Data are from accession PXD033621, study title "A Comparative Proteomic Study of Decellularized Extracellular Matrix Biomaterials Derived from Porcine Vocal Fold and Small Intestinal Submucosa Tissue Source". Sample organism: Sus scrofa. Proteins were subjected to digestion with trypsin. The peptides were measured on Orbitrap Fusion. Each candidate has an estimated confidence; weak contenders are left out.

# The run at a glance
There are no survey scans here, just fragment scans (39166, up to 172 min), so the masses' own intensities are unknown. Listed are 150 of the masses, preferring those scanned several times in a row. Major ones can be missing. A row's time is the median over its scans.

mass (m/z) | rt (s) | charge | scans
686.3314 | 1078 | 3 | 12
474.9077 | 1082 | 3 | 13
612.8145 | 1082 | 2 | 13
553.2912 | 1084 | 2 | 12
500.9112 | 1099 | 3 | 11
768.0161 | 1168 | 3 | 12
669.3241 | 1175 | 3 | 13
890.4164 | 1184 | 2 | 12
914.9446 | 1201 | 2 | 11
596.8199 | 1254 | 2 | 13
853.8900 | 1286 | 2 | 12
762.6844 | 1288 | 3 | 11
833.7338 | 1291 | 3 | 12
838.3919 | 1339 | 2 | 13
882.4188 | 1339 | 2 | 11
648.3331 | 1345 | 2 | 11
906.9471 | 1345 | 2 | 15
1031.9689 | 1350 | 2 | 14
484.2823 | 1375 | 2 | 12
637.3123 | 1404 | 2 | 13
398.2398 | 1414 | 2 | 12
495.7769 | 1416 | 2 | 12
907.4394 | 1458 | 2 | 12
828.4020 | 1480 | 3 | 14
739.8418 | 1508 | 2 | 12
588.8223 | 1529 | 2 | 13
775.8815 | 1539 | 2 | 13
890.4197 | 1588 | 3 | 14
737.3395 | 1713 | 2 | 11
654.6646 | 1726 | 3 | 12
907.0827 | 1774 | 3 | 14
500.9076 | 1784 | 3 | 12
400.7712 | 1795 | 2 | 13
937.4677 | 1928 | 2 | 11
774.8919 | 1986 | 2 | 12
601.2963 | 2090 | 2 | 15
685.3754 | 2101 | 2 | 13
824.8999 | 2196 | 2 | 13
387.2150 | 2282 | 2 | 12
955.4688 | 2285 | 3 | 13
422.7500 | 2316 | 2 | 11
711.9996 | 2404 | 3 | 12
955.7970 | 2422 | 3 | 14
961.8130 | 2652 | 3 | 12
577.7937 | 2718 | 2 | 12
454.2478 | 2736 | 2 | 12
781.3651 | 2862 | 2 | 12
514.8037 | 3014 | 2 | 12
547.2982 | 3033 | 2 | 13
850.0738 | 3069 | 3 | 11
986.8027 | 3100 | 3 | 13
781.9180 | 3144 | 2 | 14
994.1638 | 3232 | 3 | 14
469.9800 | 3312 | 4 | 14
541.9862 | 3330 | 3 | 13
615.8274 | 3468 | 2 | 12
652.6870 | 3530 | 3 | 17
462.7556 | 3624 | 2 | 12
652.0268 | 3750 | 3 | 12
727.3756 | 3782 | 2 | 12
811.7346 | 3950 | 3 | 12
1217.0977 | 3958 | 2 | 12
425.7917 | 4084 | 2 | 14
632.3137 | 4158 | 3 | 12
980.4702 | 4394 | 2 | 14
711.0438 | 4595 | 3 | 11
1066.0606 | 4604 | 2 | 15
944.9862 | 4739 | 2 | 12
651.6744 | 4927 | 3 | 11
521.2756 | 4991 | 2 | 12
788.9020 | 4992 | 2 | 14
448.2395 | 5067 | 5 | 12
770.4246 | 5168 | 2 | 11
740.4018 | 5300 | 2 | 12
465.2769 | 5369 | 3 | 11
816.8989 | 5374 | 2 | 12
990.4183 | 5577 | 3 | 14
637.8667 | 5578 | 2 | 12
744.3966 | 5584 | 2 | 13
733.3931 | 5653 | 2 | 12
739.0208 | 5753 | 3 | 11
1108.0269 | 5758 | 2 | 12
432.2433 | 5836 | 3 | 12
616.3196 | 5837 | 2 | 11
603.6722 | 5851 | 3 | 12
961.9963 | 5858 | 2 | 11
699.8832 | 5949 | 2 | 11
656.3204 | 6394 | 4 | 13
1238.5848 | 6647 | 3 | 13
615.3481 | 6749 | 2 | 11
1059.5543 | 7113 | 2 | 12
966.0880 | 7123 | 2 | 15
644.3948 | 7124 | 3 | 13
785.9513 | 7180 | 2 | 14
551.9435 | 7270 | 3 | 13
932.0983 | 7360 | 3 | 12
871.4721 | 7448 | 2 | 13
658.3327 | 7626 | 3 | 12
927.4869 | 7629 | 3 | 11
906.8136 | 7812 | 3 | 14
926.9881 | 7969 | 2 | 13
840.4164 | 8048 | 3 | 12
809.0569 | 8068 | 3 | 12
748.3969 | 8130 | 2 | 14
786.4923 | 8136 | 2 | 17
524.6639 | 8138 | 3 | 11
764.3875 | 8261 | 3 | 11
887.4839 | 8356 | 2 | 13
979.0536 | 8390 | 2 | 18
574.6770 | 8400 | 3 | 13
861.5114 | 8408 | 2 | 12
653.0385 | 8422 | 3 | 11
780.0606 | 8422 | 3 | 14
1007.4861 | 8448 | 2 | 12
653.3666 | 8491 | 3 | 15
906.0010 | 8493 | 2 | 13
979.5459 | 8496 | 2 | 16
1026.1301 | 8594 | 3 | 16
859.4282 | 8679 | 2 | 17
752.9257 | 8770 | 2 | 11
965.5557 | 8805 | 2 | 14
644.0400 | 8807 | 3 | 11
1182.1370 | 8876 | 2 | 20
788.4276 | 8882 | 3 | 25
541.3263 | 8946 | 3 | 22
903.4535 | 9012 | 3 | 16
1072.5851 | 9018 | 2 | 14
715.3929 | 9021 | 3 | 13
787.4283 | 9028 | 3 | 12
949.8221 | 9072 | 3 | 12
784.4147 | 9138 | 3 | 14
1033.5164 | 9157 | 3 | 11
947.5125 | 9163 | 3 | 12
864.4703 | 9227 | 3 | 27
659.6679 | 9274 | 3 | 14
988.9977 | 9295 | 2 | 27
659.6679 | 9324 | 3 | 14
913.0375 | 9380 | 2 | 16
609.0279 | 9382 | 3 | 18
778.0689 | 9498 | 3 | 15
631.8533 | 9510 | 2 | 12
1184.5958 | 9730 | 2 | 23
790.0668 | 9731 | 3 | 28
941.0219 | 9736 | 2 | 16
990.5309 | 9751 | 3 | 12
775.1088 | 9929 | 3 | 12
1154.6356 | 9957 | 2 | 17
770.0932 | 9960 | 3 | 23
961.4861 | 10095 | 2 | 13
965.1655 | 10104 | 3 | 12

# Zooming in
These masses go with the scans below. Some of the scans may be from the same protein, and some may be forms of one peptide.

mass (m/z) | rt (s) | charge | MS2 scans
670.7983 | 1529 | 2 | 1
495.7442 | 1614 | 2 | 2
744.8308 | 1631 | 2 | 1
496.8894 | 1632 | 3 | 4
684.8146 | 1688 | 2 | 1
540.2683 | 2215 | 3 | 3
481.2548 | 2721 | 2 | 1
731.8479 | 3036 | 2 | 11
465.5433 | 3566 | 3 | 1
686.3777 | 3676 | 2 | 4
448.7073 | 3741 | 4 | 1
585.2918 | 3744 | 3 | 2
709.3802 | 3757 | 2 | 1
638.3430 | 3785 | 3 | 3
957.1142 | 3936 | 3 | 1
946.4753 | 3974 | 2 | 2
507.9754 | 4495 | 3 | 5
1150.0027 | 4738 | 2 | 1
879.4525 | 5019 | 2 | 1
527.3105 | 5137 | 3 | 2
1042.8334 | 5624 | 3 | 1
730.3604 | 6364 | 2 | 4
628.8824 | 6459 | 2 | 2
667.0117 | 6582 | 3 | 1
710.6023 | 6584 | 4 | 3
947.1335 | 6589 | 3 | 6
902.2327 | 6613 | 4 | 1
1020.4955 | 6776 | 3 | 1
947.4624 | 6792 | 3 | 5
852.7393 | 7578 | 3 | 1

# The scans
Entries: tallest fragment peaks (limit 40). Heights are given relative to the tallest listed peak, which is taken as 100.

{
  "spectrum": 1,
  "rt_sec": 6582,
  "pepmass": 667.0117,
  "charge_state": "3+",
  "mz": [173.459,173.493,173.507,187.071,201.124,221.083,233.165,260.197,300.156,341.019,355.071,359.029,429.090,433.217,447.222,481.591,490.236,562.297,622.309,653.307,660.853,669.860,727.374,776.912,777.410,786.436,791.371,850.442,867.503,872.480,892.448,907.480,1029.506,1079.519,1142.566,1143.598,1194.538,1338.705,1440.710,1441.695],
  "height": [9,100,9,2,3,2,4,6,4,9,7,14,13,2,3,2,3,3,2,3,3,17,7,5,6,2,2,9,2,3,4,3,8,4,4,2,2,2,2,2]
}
Peak assignments:
* 260.197 = y2
* 892.448 = y8
* 1029.506 = y9
* 1338.705 = y12
* 669.860 = y12++
* 727.374 = y13++
* 776.912 = y14++
* 850.442 = y15++
* 187.071 = b2
* 300.156 = b3
* 447.222 = b4
* 660.853 = y12-H2O++
* 777.410 = y14++ 13C
Candidate sequences: {"ADIFVDPVLHTAC(cm)ALDIK": 0.99}

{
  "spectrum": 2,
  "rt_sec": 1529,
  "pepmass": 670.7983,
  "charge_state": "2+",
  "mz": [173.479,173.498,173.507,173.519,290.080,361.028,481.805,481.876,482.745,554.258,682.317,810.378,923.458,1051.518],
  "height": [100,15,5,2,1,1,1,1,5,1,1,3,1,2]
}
Peak assignments:
* 554.258 = y4
* 682.317 = y5
* 810.378 = y6
* 923.458 = y7
* 1051.518 = y8
* 290.080 = b2
Candidate sequences: {"C(cm)QQLQQEYSR": 0.90}

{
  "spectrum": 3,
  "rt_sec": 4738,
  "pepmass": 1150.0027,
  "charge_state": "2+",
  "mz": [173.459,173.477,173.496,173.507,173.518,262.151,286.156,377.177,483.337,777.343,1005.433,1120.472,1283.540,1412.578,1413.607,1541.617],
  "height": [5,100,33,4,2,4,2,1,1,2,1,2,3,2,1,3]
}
Peak assignments:
* 262.151 = y2
* 377.177 = y3
* 777.343 = y7
* 1005.433 = y9
* 1120.472 = y10
* 1283.540 = y11
* 1412.578 = y12
* 1541.617 = y13
* 286.156 = b2
Candidate sequences: {"VWTSGQVEEYDLDGDDIN(deam)SR": 0.90}

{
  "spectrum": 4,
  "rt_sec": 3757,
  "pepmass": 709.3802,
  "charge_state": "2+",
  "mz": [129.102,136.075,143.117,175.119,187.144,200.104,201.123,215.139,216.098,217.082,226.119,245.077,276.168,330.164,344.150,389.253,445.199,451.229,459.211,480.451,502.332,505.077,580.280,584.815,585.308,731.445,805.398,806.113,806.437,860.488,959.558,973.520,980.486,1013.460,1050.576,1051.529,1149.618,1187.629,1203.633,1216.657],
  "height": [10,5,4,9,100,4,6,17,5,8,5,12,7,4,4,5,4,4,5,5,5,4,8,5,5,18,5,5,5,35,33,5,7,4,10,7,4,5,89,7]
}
Peak assignments:
* 175.119 = y1
* 276.168 = y2
* 389.253 = y3
* 502.332 = y4
* 731.445 = y6
* 860.488 = y7
* 959.558 = y8
* 1203.633 = y10
* 215.139 = b2
* 330.164 = b3
* 459.211 = b4
* 187.144 = a2
* 217.082 = internal-N(deam)E-CO
* 245.077 = internal-N(deam)E
Candidate sequences: {"TIN(deam)EVETQILTR": 0.99}

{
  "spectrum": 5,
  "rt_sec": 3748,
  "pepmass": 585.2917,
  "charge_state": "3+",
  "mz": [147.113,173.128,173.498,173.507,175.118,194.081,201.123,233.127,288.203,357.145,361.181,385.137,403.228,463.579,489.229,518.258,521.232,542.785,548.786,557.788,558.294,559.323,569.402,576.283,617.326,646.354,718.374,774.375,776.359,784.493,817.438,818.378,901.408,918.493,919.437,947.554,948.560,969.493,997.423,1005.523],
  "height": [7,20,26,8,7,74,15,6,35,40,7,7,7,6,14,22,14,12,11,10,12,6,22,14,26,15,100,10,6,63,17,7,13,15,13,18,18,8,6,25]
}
Peak assignments:
* 175.118 = y1
* 288.203 = y2
* 403.228 = y3
* 518.258 = y4
* 617.326 = y5
* 718.374 = y6
* 817.438 = y7
* 918.493 = y8
* 1005.523 = y9
* 201.123 = b2
* 489.229 = b5
* 576.283 = y10-NH3++
* 818.378 = b8-H2O
* 173.128 = a2
Candidate sequences: {"ISSSNPYSTVTVDDIR": 0.99}

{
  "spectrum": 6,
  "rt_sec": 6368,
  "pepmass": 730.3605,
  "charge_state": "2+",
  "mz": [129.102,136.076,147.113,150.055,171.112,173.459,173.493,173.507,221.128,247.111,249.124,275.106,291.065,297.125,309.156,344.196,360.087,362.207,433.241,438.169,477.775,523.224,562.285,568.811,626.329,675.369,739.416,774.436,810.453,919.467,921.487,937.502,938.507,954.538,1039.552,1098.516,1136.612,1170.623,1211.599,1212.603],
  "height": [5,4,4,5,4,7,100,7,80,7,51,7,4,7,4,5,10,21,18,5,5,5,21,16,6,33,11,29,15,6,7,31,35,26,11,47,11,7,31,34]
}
Peak assignments:
* 147.113 = y1
* 433.241 = y4
* 562.285 = y5
* 675.369 = y6
* 774.436 = y7
* 937.502 = y8
* 1211.599 = y10
* 249.124 = b2
* 362.207 = b3
* 523.224 = b4
* 1098.516 = b9
* 129.102 = y1-H2O
* 344.196 = b3-H2O
* 221.128 = a2
* 247.111 = internal-LC(cm)-CO
* 275.106 = internal-LC(cm)
* 438.169 = internal-LC(cm)Y
* 136.076 = imm(Y)
* 938.507 = y8 13C
* 1212.603 = y10 13C
Candidate sequences: {"TFLC(cm)YVIEAQSK": 0.99}

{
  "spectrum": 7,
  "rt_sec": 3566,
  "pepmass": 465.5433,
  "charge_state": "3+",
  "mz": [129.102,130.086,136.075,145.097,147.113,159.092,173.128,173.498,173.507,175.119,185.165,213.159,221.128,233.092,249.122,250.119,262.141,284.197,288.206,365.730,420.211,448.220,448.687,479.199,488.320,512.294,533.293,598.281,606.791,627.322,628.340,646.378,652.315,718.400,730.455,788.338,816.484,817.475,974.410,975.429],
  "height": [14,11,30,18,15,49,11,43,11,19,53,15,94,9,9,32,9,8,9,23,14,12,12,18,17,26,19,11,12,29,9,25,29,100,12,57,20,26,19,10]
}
Peak assignments:
* 175.119 = y1
* 288.206 = y2
* 512.294 = y4
* 627.322 = y5
* 788.338 = y6
* 974.410 = y7
* 249.122 = b2
* 479.199 = y7-NH3++
* 221.128 = a2
* 159.092 = imm(W)
Candidate sequences: {"TFTAWC(cm)N(deam)SHLR": 0.99}

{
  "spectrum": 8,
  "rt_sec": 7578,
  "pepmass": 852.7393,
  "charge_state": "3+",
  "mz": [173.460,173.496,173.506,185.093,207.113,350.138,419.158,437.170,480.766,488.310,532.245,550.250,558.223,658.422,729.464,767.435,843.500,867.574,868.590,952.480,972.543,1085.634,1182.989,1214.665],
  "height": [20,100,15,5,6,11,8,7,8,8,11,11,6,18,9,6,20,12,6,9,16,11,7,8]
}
Peak assignments:
* 488.310 = y4
* 658.422 = y6
* 729.464 = y7
* 843.500 = y8
* 972.543 = y9
* 1085.634 = y10
* 1214.665 = y11
* 350.138 = b3
* 437.170 = b4
* 550.250 = b5
* 419.158 = b4-H2O
* 532.245 = b5-H2O
* 207.113 = a2
Candidate sequences: {"SFDSIISSNC(cm)TEELENAGIEVLK": 0.90}

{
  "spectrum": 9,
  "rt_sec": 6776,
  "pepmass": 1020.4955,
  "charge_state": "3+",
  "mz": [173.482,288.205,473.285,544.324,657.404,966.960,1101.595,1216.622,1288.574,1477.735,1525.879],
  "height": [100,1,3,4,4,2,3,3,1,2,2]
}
Peak assignments:
* 288.205 = y2
* 473.285 = y4
* 544.324 = y5
* 657.404 = y6
* 1101.595 = y11
* 1216.622 = y12
* 1477.735 = y15
* 1288.574 = b14-H2O
Candidate sequences: {"AQGPDGGLTASTYSYLGGFDGSSNVLAGQLR": 0.60}

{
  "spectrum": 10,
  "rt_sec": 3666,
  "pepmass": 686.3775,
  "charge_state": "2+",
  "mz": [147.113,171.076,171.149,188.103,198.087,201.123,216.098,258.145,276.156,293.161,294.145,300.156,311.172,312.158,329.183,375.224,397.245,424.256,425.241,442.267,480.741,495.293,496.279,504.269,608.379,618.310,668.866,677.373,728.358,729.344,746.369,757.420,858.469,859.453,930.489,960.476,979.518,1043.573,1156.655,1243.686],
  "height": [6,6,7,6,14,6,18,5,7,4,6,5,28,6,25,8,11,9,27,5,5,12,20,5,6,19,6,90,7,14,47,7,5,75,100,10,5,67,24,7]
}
Peak assignments:
* 147.113 = y1
* 276.156 = y2
* 375.224 = y3
* 504.269 = y4
* 618.310 = y5
* 746.369 = y6
* 859.453 = y7
* 930.489 = y8
* 1043.573 = y9
* 1156.655 = y10
* 1243.686 = y11
* 216.098 = b2
* 329.183 = b3
* 442.267 = b4
* 258.145 = y2-H2O
* 728.358 = y6-H2O
* 729.344 = y6-NH3
* 198.087 = b2-H2O
* 311.172 = b3-H2O
* 312.158 = b3-NH3
* 424.256 = b4-H2O
* 425.241 = b4-NH3
* 495.293 = b5-H2O
* 496.279 = b5-NH3
* 608.379 = b6-H2O
* 979.518 = b9-H2O
* 188.103 = a2
* 677.373 = prec-H2O++
* 201.123 = internal-SI
Candidate sequences: {"QSILAIQNEVEK": 0.99}

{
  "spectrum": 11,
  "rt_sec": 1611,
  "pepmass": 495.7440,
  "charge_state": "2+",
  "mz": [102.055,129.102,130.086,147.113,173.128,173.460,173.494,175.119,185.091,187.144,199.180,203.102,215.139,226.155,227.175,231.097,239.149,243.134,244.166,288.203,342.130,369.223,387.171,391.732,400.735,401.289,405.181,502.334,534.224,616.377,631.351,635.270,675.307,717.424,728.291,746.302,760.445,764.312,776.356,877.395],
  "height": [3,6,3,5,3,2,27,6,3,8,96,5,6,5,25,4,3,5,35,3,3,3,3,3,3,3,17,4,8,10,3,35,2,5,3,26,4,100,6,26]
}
Peak assignments:
* 147.113 = y1
* 244.166 = y2
* 405.181 = y3
* 534.224 = y4
* 635.270 = y5
* 764.312 = y6
* 877.395 = y7
* 227.175 = b2
* 129.102 = y1-H2O
* 130.086 = y1-NH3
* 226.155 = y2-H2O
* 387.171 = y3-H2O
* 746.302 = y6-H2O
* 199.180 = a2
* 203.102 = internal-ET-CO
* 215.139 = internal-LE-CO
* 231.097 = internal-ET
* 243.134 = internal-LE
* 102.055 = imm(E)
Candidate sequences: {"LLETEC(cm)PK": 0.99}

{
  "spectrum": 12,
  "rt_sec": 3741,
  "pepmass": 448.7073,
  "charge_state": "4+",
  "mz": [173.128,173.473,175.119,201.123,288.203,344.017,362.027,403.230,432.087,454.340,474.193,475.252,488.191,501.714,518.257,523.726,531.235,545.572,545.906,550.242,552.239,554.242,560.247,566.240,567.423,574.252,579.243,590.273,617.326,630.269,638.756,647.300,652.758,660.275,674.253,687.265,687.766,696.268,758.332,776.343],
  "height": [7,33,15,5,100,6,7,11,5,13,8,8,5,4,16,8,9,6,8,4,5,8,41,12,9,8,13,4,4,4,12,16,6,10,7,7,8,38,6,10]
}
Peak assignments: none made
Candidate sequences: no reliable match

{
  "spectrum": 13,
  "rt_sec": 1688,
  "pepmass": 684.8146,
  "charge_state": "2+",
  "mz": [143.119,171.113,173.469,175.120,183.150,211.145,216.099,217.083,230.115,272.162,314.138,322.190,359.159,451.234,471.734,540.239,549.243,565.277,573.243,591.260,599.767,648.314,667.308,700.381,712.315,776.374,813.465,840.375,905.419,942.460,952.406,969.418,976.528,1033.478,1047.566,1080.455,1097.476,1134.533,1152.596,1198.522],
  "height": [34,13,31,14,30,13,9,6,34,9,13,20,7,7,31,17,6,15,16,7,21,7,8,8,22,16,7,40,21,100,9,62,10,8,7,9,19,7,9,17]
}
Peak assignments:
* 175.120 = y1
* 322.190 = y2
* 451.234 = y3
* 565.277 = y4
* 712.315 = y5
* 840.375 = y6
* 969.418 = y7
* 1097.476 = y8
* 549.243 = y8++
* 1198.522 = y9
* 599.767 = y9++
* 171.113 = b2
* 272.162 = b3
* 648.314 = y5-CH4SO
* 776.374 = y6-CH4SO
* 905.419 = y7-CH4SO
* 1033.478 = y8-CH4SO
* 1080.455 = y8-NH3
* 540.239 = y8-H2O++
* 1134.533 = y9-CH4SO
* 143.119 = a2
* 230.115 = internal-TQ
* 359.159 = internal-TQE
Candidate sequences: {"GITQEQM(ox)NEFR": 0.99}

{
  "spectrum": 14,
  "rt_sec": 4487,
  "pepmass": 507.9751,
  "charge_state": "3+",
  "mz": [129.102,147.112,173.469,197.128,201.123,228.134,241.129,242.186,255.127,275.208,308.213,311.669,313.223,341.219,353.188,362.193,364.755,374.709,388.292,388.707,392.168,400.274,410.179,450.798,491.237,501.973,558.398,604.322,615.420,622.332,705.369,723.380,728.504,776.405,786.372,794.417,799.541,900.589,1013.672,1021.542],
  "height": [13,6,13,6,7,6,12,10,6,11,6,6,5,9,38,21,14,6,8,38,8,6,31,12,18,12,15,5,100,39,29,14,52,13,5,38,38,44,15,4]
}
Peak assignments:
* 147.112 = y1
* 275.208 = y2
* 388.292 = y3
* 558.398 = y5
* 615.420 = y6
* 308.213 = y6++
* 728.504 = y7
* 364.755 = y7++
* 799.541 = y8
* 400.274 = y8++
* 900.589 = y9
* 450.798 = y9++
* 1013.672 = y10
* 410.179 = b4
* 255.127 = b5++
* 622.332 = b6
* 311.669 = b6++
* 723.380 = b7
* 362.193 = b7++
* 794.417 = b8
* 1021.542 = b11
* 129.102 = y1-H2O
* 392.168 = b4-H2O
* 491.237 = b5-H2O
* 604.322 = b6-H2O
* 705.369 = b7-H2O
* 353.188 = b7-H2O++
* 776.405 = b8-H2O
* 388.707 = b8-H2O++
* 501.973 = prec-H2O+++
* 201.123 = internal-TV
* 228.134 = internal-LGG
* 242.186 = internal-LK
* 341.219 = internal-LGGI
Candidate sequences: {"HGNTVLTALGGILKK": 0.99}

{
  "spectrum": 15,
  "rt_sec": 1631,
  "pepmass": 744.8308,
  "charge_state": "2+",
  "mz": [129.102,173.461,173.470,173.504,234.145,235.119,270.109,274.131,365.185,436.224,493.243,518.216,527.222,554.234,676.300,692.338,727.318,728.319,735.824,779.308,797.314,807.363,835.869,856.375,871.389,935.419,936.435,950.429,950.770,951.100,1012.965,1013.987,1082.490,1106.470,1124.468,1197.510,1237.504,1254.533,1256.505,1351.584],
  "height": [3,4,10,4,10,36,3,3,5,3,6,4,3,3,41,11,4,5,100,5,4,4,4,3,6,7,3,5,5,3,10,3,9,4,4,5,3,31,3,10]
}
Peak assignments:
* 234.145 = y2
* 365.185 = y3
* 436.224 = y4
* 493.243 = y5
* 692.338 = y7
* 807.363 = y8
* 935.419 = y10
* 1082.490 = y11
* 1197.510 = y12
* 1254.533 = y13
* 1351.584 = y14
* 676.300 = y14++
* 235.119 = b2
* 554.234 = b5
* 797.314 = b8
* 527.222 = b11++
* 1124.468 = b12
* 129.102 = y1-H2O
* 274.131 = b3-H2O
* 779.308 = b8-H2O
* 518.216 = b11-H2O++
* 1106.470 = b12-H2O
* 1237.504 = b13-H2O
* 735.824 = prec-H2O++
* 270.109 = internal-PGD
Candidate sequences: {"HPGDFGADAQGAMSK": 0.99}

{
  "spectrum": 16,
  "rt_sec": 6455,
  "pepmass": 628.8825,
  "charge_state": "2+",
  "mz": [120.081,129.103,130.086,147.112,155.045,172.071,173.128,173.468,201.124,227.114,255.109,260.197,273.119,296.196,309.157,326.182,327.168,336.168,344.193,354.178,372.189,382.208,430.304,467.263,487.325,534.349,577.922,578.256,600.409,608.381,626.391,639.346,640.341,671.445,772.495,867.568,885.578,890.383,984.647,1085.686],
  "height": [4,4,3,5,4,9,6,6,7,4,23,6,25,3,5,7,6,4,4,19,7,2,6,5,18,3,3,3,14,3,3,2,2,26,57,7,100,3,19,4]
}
Peak assignments:
* 147.112 = y1
* 260.197 = y2
* 430.304 = y4
* 487.325 = y5
* 600.409 = y6
* 671.445 = y7
* 772.495 = y8
* 885.578 = y9
* 984.647 = y10
* 1085.686 = y11
* 172.071 = b2
* 273.119 = b3
* 372.189 = b4
* 129.103 = y1-H2O
* 130.086 = y1-NH3
* 867.568 = y9-H2O
* 534.349 = y11-H2O++
* 155.045 = b2-NH3
* 255.109 = b3-H2O
* 354.178 = b4-H2O
* 467.263 = b5-H2O
* 639.346 = b7-H2O
* 344.193 = a4
* 173.128 = internal-TV-CO
* 201.124 = internal-TV
Candidate sequences: {"GNTVLTALGGILK": 0.99}

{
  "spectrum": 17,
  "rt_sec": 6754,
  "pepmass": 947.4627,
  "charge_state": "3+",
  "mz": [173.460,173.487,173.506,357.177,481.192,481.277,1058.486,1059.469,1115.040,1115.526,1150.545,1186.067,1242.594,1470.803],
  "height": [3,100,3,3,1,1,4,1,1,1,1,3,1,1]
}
Peak assignments:
* 1058.486 = y18++
* 1115.040 = y19++
* 1150.545 = y20++
* 1186.067 = y21++
* 1242.594 = y22++
* 357.177 = b3
Candidate sequences: {"VEQIAAIAQELN(deam)ELDYHDAVNVNDR": 0.20, "VEQIAAIAQELNELDYHDAVN(deam)VNDR": 0.20, "VEQIAAIAQELNELDYHDAVNVN(deam)DR": 0.15}
These differ only in where the modification sits.

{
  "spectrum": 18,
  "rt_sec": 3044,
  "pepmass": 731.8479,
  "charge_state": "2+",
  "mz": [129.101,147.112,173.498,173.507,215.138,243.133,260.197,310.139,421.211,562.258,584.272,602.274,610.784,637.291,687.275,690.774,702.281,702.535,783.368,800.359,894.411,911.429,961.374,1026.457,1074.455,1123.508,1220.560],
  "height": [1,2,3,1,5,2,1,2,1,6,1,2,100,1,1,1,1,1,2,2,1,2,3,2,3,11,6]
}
Peak assignments:
* 147.112 = y1
* 260.197 = y2
* 421.211 = y3
* 584.272 = y4
* 783.368 = y6
* 911.429 = y7
* 1026.457 = y8
* 1123.508 = y9
* 562.258 = y9++
* 1220.560 = y10
* 610.784 = y10++
* 243.133 = b2
* 129.101 = y1-H2O
* 602.274 = y10-NH3++
* 215.138 = a2
* 310.139 = internal-PPD
* 637.291 = internal-PPDQAQ
Candidate sequences: {"ELPPDQAQYC(cm)IK": 0.99}

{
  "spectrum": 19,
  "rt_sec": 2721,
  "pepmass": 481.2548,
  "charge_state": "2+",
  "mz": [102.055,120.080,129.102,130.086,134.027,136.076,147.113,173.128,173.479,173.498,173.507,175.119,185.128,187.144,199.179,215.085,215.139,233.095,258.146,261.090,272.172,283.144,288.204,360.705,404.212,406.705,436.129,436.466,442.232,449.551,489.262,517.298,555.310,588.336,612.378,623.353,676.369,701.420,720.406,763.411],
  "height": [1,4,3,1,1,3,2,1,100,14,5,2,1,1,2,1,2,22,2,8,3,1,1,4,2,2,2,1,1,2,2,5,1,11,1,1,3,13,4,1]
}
Peak assignments:
* 147.113 = y1
* 404.212 = y3
* 517.298 = y4
* 588.336 = y5
* 701.420 = y6
* 261.090 = b2
* 129.102 = y1-H2O
* 130.086 = y1-NH3
* 258.146 = y2-H2O
* 134.027 = a1
* 233.095 = a2
* 442.232 = internal-ALQE
* 102.055 = imm(E)
Candidate sequences: {"C(cm)VIALQEK": 0.99}

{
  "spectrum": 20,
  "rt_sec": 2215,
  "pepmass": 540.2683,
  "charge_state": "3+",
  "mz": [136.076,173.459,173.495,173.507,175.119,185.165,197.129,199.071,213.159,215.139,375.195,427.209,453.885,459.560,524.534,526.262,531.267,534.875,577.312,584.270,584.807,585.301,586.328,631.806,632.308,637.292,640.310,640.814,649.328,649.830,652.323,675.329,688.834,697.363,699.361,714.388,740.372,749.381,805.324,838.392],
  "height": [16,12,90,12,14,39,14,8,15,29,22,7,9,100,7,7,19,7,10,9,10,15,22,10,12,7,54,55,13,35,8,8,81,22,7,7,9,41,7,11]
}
Relative to scan 18, the neutral mass is about 156.10 Da heavier. Shifted by that mass, divided by the ion's charge: that scan's y3 to 577.312 (y4 here), y4 to 740.372 (y5 here), y9++ to 640.310 (y10++ here), y10++ to 688.834 (y11++ here).
Peak assignments:
* 175.119 = y1
* 577.312 = y4
* 740.372 = y5
* 640.310 = y10++
* 427.209 = y10+++
* 688.834 = y11++
* 459.560 = y11+++
* 215.139 = a2
* 637.292 = internal-PPDQAQ
* 136.076 = imm(Y)
* 640.814 = y10++ 13C
Candidate sequences: {"ELPPDQAQYC(cm)IKR": 0.90}

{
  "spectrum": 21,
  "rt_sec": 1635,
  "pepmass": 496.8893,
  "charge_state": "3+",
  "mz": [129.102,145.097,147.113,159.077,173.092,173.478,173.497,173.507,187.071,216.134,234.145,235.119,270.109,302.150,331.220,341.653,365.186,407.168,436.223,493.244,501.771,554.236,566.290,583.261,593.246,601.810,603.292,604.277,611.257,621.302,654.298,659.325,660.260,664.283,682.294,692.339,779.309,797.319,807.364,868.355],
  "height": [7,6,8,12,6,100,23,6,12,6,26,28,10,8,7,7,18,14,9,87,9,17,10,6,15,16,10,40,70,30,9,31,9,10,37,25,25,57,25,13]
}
Same neutral mass as scan 15, at another charge and at about the same time. Recurring here: scan 15's b5, b8, y2, y3, y4, y5, y7 and y8.
Peak assignments:
* 147.113 = y1
* 234.145 = y2
* 365.186 = y3
* 436.223 = y4
* 493.244 = y5
* 621.302 = y6
* 692.339 = y7
* 807.364 = y8
* 235.119 = b2
* 407.168 = b4
* 554.236 = b5
* 611.257 = b6
* 682.294 = b7
* 341.653 = b7++
* 797.319 = b8
* 868.355 = b9
* 129.102 = y1-H2O
* 216.134 = y2-H2O
* 603.292 = y6-H2O
* 604.277 = y6-NH3
* 302.150 = y6-H2O++
* 593.246 = b6-H2O
* 664.283 = b7-H2O
* 779.309 = b8-H2O
* 583.261 = a6
* 654.298 = a7
* 159.077 = internal-AD-CO
* 187.071 = internal-AD
* 270.109 = internal-PGD
Candidate sequences: {"HPGDFGADAQGAMSK": 0.99}

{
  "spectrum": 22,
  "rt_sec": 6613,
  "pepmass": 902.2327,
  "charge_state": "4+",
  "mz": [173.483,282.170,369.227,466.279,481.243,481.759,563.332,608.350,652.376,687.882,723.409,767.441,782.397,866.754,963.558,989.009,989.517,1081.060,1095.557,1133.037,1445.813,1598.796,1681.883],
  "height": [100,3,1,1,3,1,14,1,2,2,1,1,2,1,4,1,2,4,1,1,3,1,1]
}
Peak assignments:
* 369.227 = y3
* 466.279 = y4
* 563.332 = y5
* 282.170 = y5++
* 1095.557 = y10
* 989.009 = y19++
* 1081.060 = y21++
* 767.441 = b9
* 963.558 = b11
* 652.376 = b15++
* 687.882 = b16++
* 1445.813 = b17
* 723.409 = b17++
* 1681.883 = y36-H2O++
* 608.350 = b7-NH3
* 481.243 = internal-PSPAGA
* 989.517 = y19++ 13C
Candidate sequences: {"KPAAGLSAAPVPTAAAAPSPAGAPLLDFGNDFVPPPPR": 0.90}

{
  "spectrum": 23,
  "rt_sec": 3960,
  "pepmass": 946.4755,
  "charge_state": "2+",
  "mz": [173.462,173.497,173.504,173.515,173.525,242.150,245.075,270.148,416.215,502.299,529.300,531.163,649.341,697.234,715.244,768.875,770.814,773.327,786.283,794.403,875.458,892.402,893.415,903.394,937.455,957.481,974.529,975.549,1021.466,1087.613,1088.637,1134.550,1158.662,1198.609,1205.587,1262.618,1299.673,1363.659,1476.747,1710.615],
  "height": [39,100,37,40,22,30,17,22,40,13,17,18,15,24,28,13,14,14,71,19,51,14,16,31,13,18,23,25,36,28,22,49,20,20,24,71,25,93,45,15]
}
Peak assignments:
* 502.299 = y4
* 649.341 = y5
* 1021.466 = y8
* 1134.550 = y9
* 1205.587 = y10
* 1262.618 = y11
* 1363.659 = y12
* 1476.747 = y13
* 416.215 = b4
* 529.300 = b5
* 1198.609 = y11-CH4SO
* 270.148 = b3-H2O
* 242.150 = internal-GAL
Candidate sequences: {"SSIQITGALEDQM(ox)NQLK": 0.99}

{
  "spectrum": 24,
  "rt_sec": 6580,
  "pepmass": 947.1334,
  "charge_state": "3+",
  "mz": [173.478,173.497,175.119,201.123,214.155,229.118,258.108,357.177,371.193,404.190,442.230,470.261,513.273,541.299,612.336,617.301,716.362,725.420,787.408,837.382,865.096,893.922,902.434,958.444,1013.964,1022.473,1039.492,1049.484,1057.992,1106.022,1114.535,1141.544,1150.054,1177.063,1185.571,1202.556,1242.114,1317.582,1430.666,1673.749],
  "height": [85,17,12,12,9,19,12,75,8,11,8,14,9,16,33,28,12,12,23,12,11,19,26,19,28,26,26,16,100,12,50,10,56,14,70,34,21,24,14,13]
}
Peak assignments:
* 175.119 = y1
* 404.190 = y3
* 617.301 = y5
* 716.362 = y6
* 787.408 = y7
* 902.434 = y8
* 1039.492 = y9
* 1202.556 = y10
* 1317.582 = y11
* 1430.666 = y12
* 1673.749 = y14
* 837.382 = y14++
* 893.922 = y15++
* 958.444 = y16++
* 1022.473 = y17++
* 1057.992 = y18++
* 1114.535 = y19++
* 1150.054 = y20++
* 1185.571 = y21++
* 1242.114 = y22++
* 229.118 = b2
* 357.177 = b3
* 470.261 = b4
* 541.299 = b5
* 612.336 = b6
* 725.420 = b7
* 1013.964 = y17-NH3++
* 1049.484 = y18-NH3++
* 1106.022 = y19-NH3++
* 1141.544 = y20-NH3++
* 1177.063 = y21-NH3++
* 201.123 = a2
* 258.108 = internal-EQ
* 371.193 = internal-EQI
* 442.230 = internal-EQIA
Candidate sequences: {"VEQIAAIAQELNELDYHDAVNVNDR": 0.99}

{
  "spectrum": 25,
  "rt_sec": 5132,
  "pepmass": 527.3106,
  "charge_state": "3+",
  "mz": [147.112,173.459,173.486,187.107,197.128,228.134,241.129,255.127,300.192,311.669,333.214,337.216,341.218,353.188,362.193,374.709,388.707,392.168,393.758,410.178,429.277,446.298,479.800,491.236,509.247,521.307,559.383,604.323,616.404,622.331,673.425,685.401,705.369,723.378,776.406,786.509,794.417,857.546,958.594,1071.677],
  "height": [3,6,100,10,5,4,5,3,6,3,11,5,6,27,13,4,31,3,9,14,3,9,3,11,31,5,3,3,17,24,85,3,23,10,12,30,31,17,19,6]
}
Against scan 14, the neutral mass is about 58.01 Da heavier. The peaks in common include scan 14's b4, b5++, b6, b6++, b7, b7++, b8 and y1. Shifted by that mass, divided by the ion's charge: scan 14's y2 to 333.214, y3 to 446.298, y5 to 616.404, y6 to 673.425, y6++ to 337.216.
Peak assignments:
* 147.112 = y1
* 333.214 = y2
* 446.298 = y3
* 559.383 = y4
* 616.404 = y5
* 673.425 = y6
* 337.216 = y6++
* 786.509 = y7
* 393.758 = y7++
* 857.546 = y8
* 429.277 = y8++
* 958.594 = y9
* 479.800 = y9++
* 1071.677 = y10
* 410.178 = b4
* 509.247 = b5
* 255.127 = b5++
* 622.331 = b6
* 311.669 = b6++
* 723.378 = b7
* 362.193 = b7++
* 794.417 = b8
* 300.192 = y5-NH3++
* 392.168 = b4-H2O
* 491.236 = b5-H2O
* 604.323 = b6-H2O
* 705.369 = b7-H2O
* 353.188 = b7-H2O++
* 776.406 = b8-H2O
* 388.707 = b8-H2O++
* 521.307 = prec-H2O+++
* 228.134 = internal-LGG
* 341.218 = internal-LGGI
Candidate sequences: {"HGNTVLTALGGILK(cm)K": 0.70}

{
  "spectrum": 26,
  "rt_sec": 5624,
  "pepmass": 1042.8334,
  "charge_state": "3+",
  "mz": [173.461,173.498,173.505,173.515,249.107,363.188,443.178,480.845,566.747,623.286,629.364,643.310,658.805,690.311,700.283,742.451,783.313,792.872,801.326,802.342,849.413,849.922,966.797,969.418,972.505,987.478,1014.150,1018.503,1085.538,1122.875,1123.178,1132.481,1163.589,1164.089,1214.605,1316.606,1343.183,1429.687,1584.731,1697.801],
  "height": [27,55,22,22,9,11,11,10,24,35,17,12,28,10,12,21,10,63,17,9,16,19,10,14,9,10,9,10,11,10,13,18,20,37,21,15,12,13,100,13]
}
Peak assignments:
* 363.188 = y3
* 1085.538 = y10
* 643.310 = y12++
* 1584.731 = y15
* 792.872 = y15++
* 1697.801 = y16
* 849.413 = y16++
* 1163.589 = y22++
* 443.178 = b4
* 700.283 = b7
* 801.326 = b8
* 969.418 = b10
* 1132.481 = b11
* 1316.606 = b13
* 1429.687 = b14
* 783.313 = b8-H2O
* 629.364 = internal-PAYLAL
* 849.922 = y16++ 13C
* 1164.089 = y22++ 13C
Candidate sequences: {"SPEEGAETPAYLALLPSDAEGPHGQFVSEK": 0.50, "PSEEGAETPAYLALLPSDAEGPHGQFVSEK": 0.40}
Two adjacent residues could be the other way round.

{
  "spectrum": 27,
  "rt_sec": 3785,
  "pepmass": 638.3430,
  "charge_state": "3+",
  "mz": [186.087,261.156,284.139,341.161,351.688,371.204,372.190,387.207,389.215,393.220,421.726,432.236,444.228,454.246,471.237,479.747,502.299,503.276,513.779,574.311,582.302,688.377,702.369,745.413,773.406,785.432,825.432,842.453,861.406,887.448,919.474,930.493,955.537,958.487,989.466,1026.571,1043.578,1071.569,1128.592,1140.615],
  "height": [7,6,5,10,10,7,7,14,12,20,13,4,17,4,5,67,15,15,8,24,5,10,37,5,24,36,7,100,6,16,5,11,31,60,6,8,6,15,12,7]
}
Peak assignments:
* 261.156 = y2
* 389.215 = y3
* 502.299 = y4
* 688.377 = y5
* 785.432 = y6
* 393.220 = y6++
* 842.453 = y7
* 421.726 = y7++
* 955.537 = y8
* 1026.571 = y9
* 1140.615 = y10
* 432.236 = b3
* 503.276 = b4
* 574.311 = b5
* 702.369 = b6
* 351.688 = b6++
* 773.406 = b7
* 387.207 = b7++
* 887.448 = b8
* 444.228 = b8++
* 958.487 = b9
* 479.747 = b9++
* 1071.569 = b10
* 1128.592 = b11
* 371.204 = y3-H2O
* 372.190 = y3-NH3
* 825.432 = y7-NH3
* 471.237 = b9-NH3++
* 745.413 = a7
* 930.493 = a9
* 1043.578 = a10
* 186.087 = internal-AN
* 284.139 = internal-PW
* 341.161 = internal-GPW
* 454.246 = internal-IGPW
Candidate sequences: {"RQFAAQANAIGPWIQNK": 0.99}

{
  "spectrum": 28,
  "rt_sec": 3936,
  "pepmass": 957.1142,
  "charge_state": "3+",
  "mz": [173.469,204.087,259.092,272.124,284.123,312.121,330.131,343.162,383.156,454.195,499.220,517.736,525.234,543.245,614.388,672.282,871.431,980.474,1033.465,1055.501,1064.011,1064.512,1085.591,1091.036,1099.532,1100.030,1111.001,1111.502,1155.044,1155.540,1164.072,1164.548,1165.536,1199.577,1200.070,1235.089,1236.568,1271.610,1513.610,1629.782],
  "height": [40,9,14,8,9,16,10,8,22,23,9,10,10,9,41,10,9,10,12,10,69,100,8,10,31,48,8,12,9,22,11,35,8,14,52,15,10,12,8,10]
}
Peak assignments:
* 614.388 = y5
* 1085.591 = y9
* 1064.011 = y19++
* 1099.532 = y20++
* 1199.577 = y22++
* 1235.089 = y23++
* 259.092 = b2
* 330.131 = b3
* 543.245 = b6
* 672.282 = b7
* 1055.501 = y19-NH3++
* 1155.044 = y21-H2O++
* 1155.540 = y21-NH3++
* 312.121 = b3-H2O
* 383.156 = b4-H2O
* 454.195 = b5-H2O
* 525.234 = b6-H2O
* 272.124 = internal-EAA
* 343.162 = internal-LDN
* 499.220 = internal-PASQN(deam)
* 1064.512 = y19++ 13C
* 1100.030 = y20++ 13C
Candidate sequences: {"EEAAAAEAPASQN(deam)GEELDNLEDPEKLK": 0.80, "EEAAAAEAPASQNGEELDN(deam)LEDPEKLK": 0.05}
These differ only in where the modification sits.

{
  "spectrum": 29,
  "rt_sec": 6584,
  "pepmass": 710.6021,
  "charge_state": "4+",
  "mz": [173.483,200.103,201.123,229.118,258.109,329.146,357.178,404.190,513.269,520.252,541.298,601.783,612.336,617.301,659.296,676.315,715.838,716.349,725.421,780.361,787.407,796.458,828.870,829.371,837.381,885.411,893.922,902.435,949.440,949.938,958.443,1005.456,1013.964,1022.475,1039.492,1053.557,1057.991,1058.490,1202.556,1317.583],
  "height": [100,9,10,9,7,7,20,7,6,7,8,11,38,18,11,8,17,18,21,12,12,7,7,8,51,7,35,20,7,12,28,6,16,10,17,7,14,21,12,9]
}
The same neutral mass as scan 24, in a different charge state and at about the same time. The peaks in common include scan 24's y9, y10, y11, y14++, y15++, y16++, y17++ and y18++.
Peak assignments:
* 404.190 = y3
* 617.301 = y5
* 787.407 = y7
* 902.435 = y8
* 1039.492 = y9
* 520.252 = y9++
* 1202.556 = y10
* 601.783 = y10++
* 1317.583 = y11
* 659.296 = y11++
* 715.838 = y12++
* 780.361 = y13++
* 837.381 = y14++
* 893.922 = y15++
* 958.443 = y16++
* 1022.475 = y17++
* 1057.991 = y18++
* 229.118 = b2
* 357.178 = b3
* 541.298 = b5
* 612.336 = b6
* 725.421 = b7
* 796.458 = b8
* 1053.557 = b10
* 885.411 = y8-NH3
* 828.870 = y14-NH3++
* 949.440 = y16-H2O++
* 949.938 = y16-NH3++
* 1013.964 = y17-NH3++
* 201.123 = a2
* 200.103 = internal-AQ
* 258.109 = internal-EQ
* 329.146 = internal-AQE
* 829.371 = y14-NH3++ 13C
* 1058.490 = y18++ 13C
Candidate sequences: {"VEQIAAIAQELNELDYHDAVNVNDR": 0.99}

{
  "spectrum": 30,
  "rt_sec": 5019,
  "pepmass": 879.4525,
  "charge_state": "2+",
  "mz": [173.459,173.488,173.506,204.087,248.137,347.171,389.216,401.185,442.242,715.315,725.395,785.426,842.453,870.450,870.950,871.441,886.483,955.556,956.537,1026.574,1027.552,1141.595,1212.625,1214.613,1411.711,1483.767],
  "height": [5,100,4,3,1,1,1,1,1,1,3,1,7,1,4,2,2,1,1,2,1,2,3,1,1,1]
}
Against scan 27, this peptide measures about 155.12 Da lighter. Shared peaks include that scan's y3, y6, y7 and y9.
Peak assignments:
* 389.216 = y3
* 785.426 = y6
* 842.453 = y7
* 1026.574 = y9
* 1141.595 = y10
* 1212.625 = y11
* 1411.711 = y13
* 347.171 = b3
* 401.185 = b4-NH3
* 715.315 = b7-NH3
* 248.137 = a2
* 870.450 = prec-H2O++
* 870.950 = prec-NH3++
Candidate sequences: {"QFAAQAN(deam)AIGPWIQNK": 0.90}

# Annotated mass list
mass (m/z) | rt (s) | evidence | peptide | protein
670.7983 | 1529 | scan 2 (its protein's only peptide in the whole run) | C(cm)QQLQQEYSR | CDK5RAP3 (rests on one peptide)
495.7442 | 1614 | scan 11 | LLETEC(cm)PK | S100A8
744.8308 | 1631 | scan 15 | HPGDFGADAQGAMSK | MB
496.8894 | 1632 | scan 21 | HPGDFGADAQGAMSK | MB
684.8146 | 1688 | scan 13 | GITQEQM(ox)NEFR | ACTN2
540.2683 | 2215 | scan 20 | ELPPDQAQYC(cm)IKR | ACTN2
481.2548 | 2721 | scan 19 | C(cm)VIALQEK | CTNNA1
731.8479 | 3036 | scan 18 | ELPPDQAQYC(cm)IK | ACTN2
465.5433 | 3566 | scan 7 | TFTAWC(cm)N(deam)SHLR | ACTN2
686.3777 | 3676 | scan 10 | QSILAIQNEVEK | ACTN2
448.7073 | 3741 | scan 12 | no label | -
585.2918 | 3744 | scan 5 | ISSSNPYSTVTVDDIR | ACTN2
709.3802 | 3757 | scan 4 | TIN(deam)EVETQILTR | ACTN2
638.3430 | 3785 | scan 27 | RQFAAQANAIGPWIQNK | ACTN2
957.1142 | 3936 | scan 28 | EEAAAAEAPASQN(deam)GEELDNLEDPEKLK (site uncertain) | APOBEC2
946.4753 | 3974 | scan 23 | SSIQITGALEDQM(ox)NQLK | ACTN2
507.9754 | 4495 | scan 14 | HGNTVLTALGGILKK | MB
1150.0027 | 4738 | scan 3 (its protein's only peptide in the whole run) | VWTSGQVEEYDLDGDDIN(deam)SR | AQP1 (rests on one peptide)
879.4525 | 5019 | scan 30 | QFAAQAN(deam)AIGPWIQNK | ACTN2
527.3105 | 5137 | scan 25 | HGNTVLTALGGILK(cm)K (uncertain) | MB, if the peptide is right
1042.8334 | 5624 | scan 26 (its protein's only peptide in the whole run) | SPEEGAETPAYLALLPSDAEGPHGQFVSEK (only a guess) | Carbonyl reductase (NADPH) (A0A287BL83), if the peptide is right (rests on one peptide)
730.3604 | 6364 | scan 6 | TFLC(cm)YVIEAQSK | APOBEC2
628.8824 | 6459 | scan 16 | GNTVLTALGGILK | MB
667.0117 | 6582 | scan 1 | ADIFVDPVLHTAC(cm)ALDIK | GLG1
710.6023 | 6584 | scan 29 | VEQIAAIAQELNELDYHDAVNVNDR | ACTN2
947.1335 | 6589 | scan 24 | VEQIAAIAQELNELDYHDAVNVNDR | ACTN2
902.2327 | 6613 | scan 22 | KPAAGLSAAPVPTAAAAPSPAGAPLLDFGNDFVPPPPR | RTN4
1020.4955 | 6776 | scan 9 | AQGPDGGLTASTYSYLGGFDGSSNVLAGQLR (uncertain) | NAPRT, if the peptide is right
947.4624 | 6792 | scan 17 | VEQIAAIAQELN(deam)ELDYHDAVNVNDR (only a guess) | ACTN2, if the peptide is right
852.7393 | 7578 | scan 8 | SFDSIISSNC(cm)TEELENAGIEVLK | GSR

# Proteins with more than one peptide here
- Scans 4, 5, 7, 10, 13, 18, 20, 23, 24, 27, 29 and 30: 11 peptides of F-actin cross-linking protein (ACTN2, F1RHL9). These scans cover residues 43-53, 458-482, 573-584, 593-608, 640-656, 663-679, 734-745, 749-759 and 853-865 of its 894 residues. Scan 17 may belong here too.
- Scans 6 and 28: 2 peptides of mRNA(cytosine(6666)) deaminase (APOBEC2, A0A8D0XF77). These scans cover residues 5-31 and 68-79 of its 224 residues.
- Scans 14, 15, 16 and 21: 3 peptides of Myoglobin (MB, P02189). These scans cover residues 65-79 and 120-134 of its 154 residues. Scan 25 may belong here too.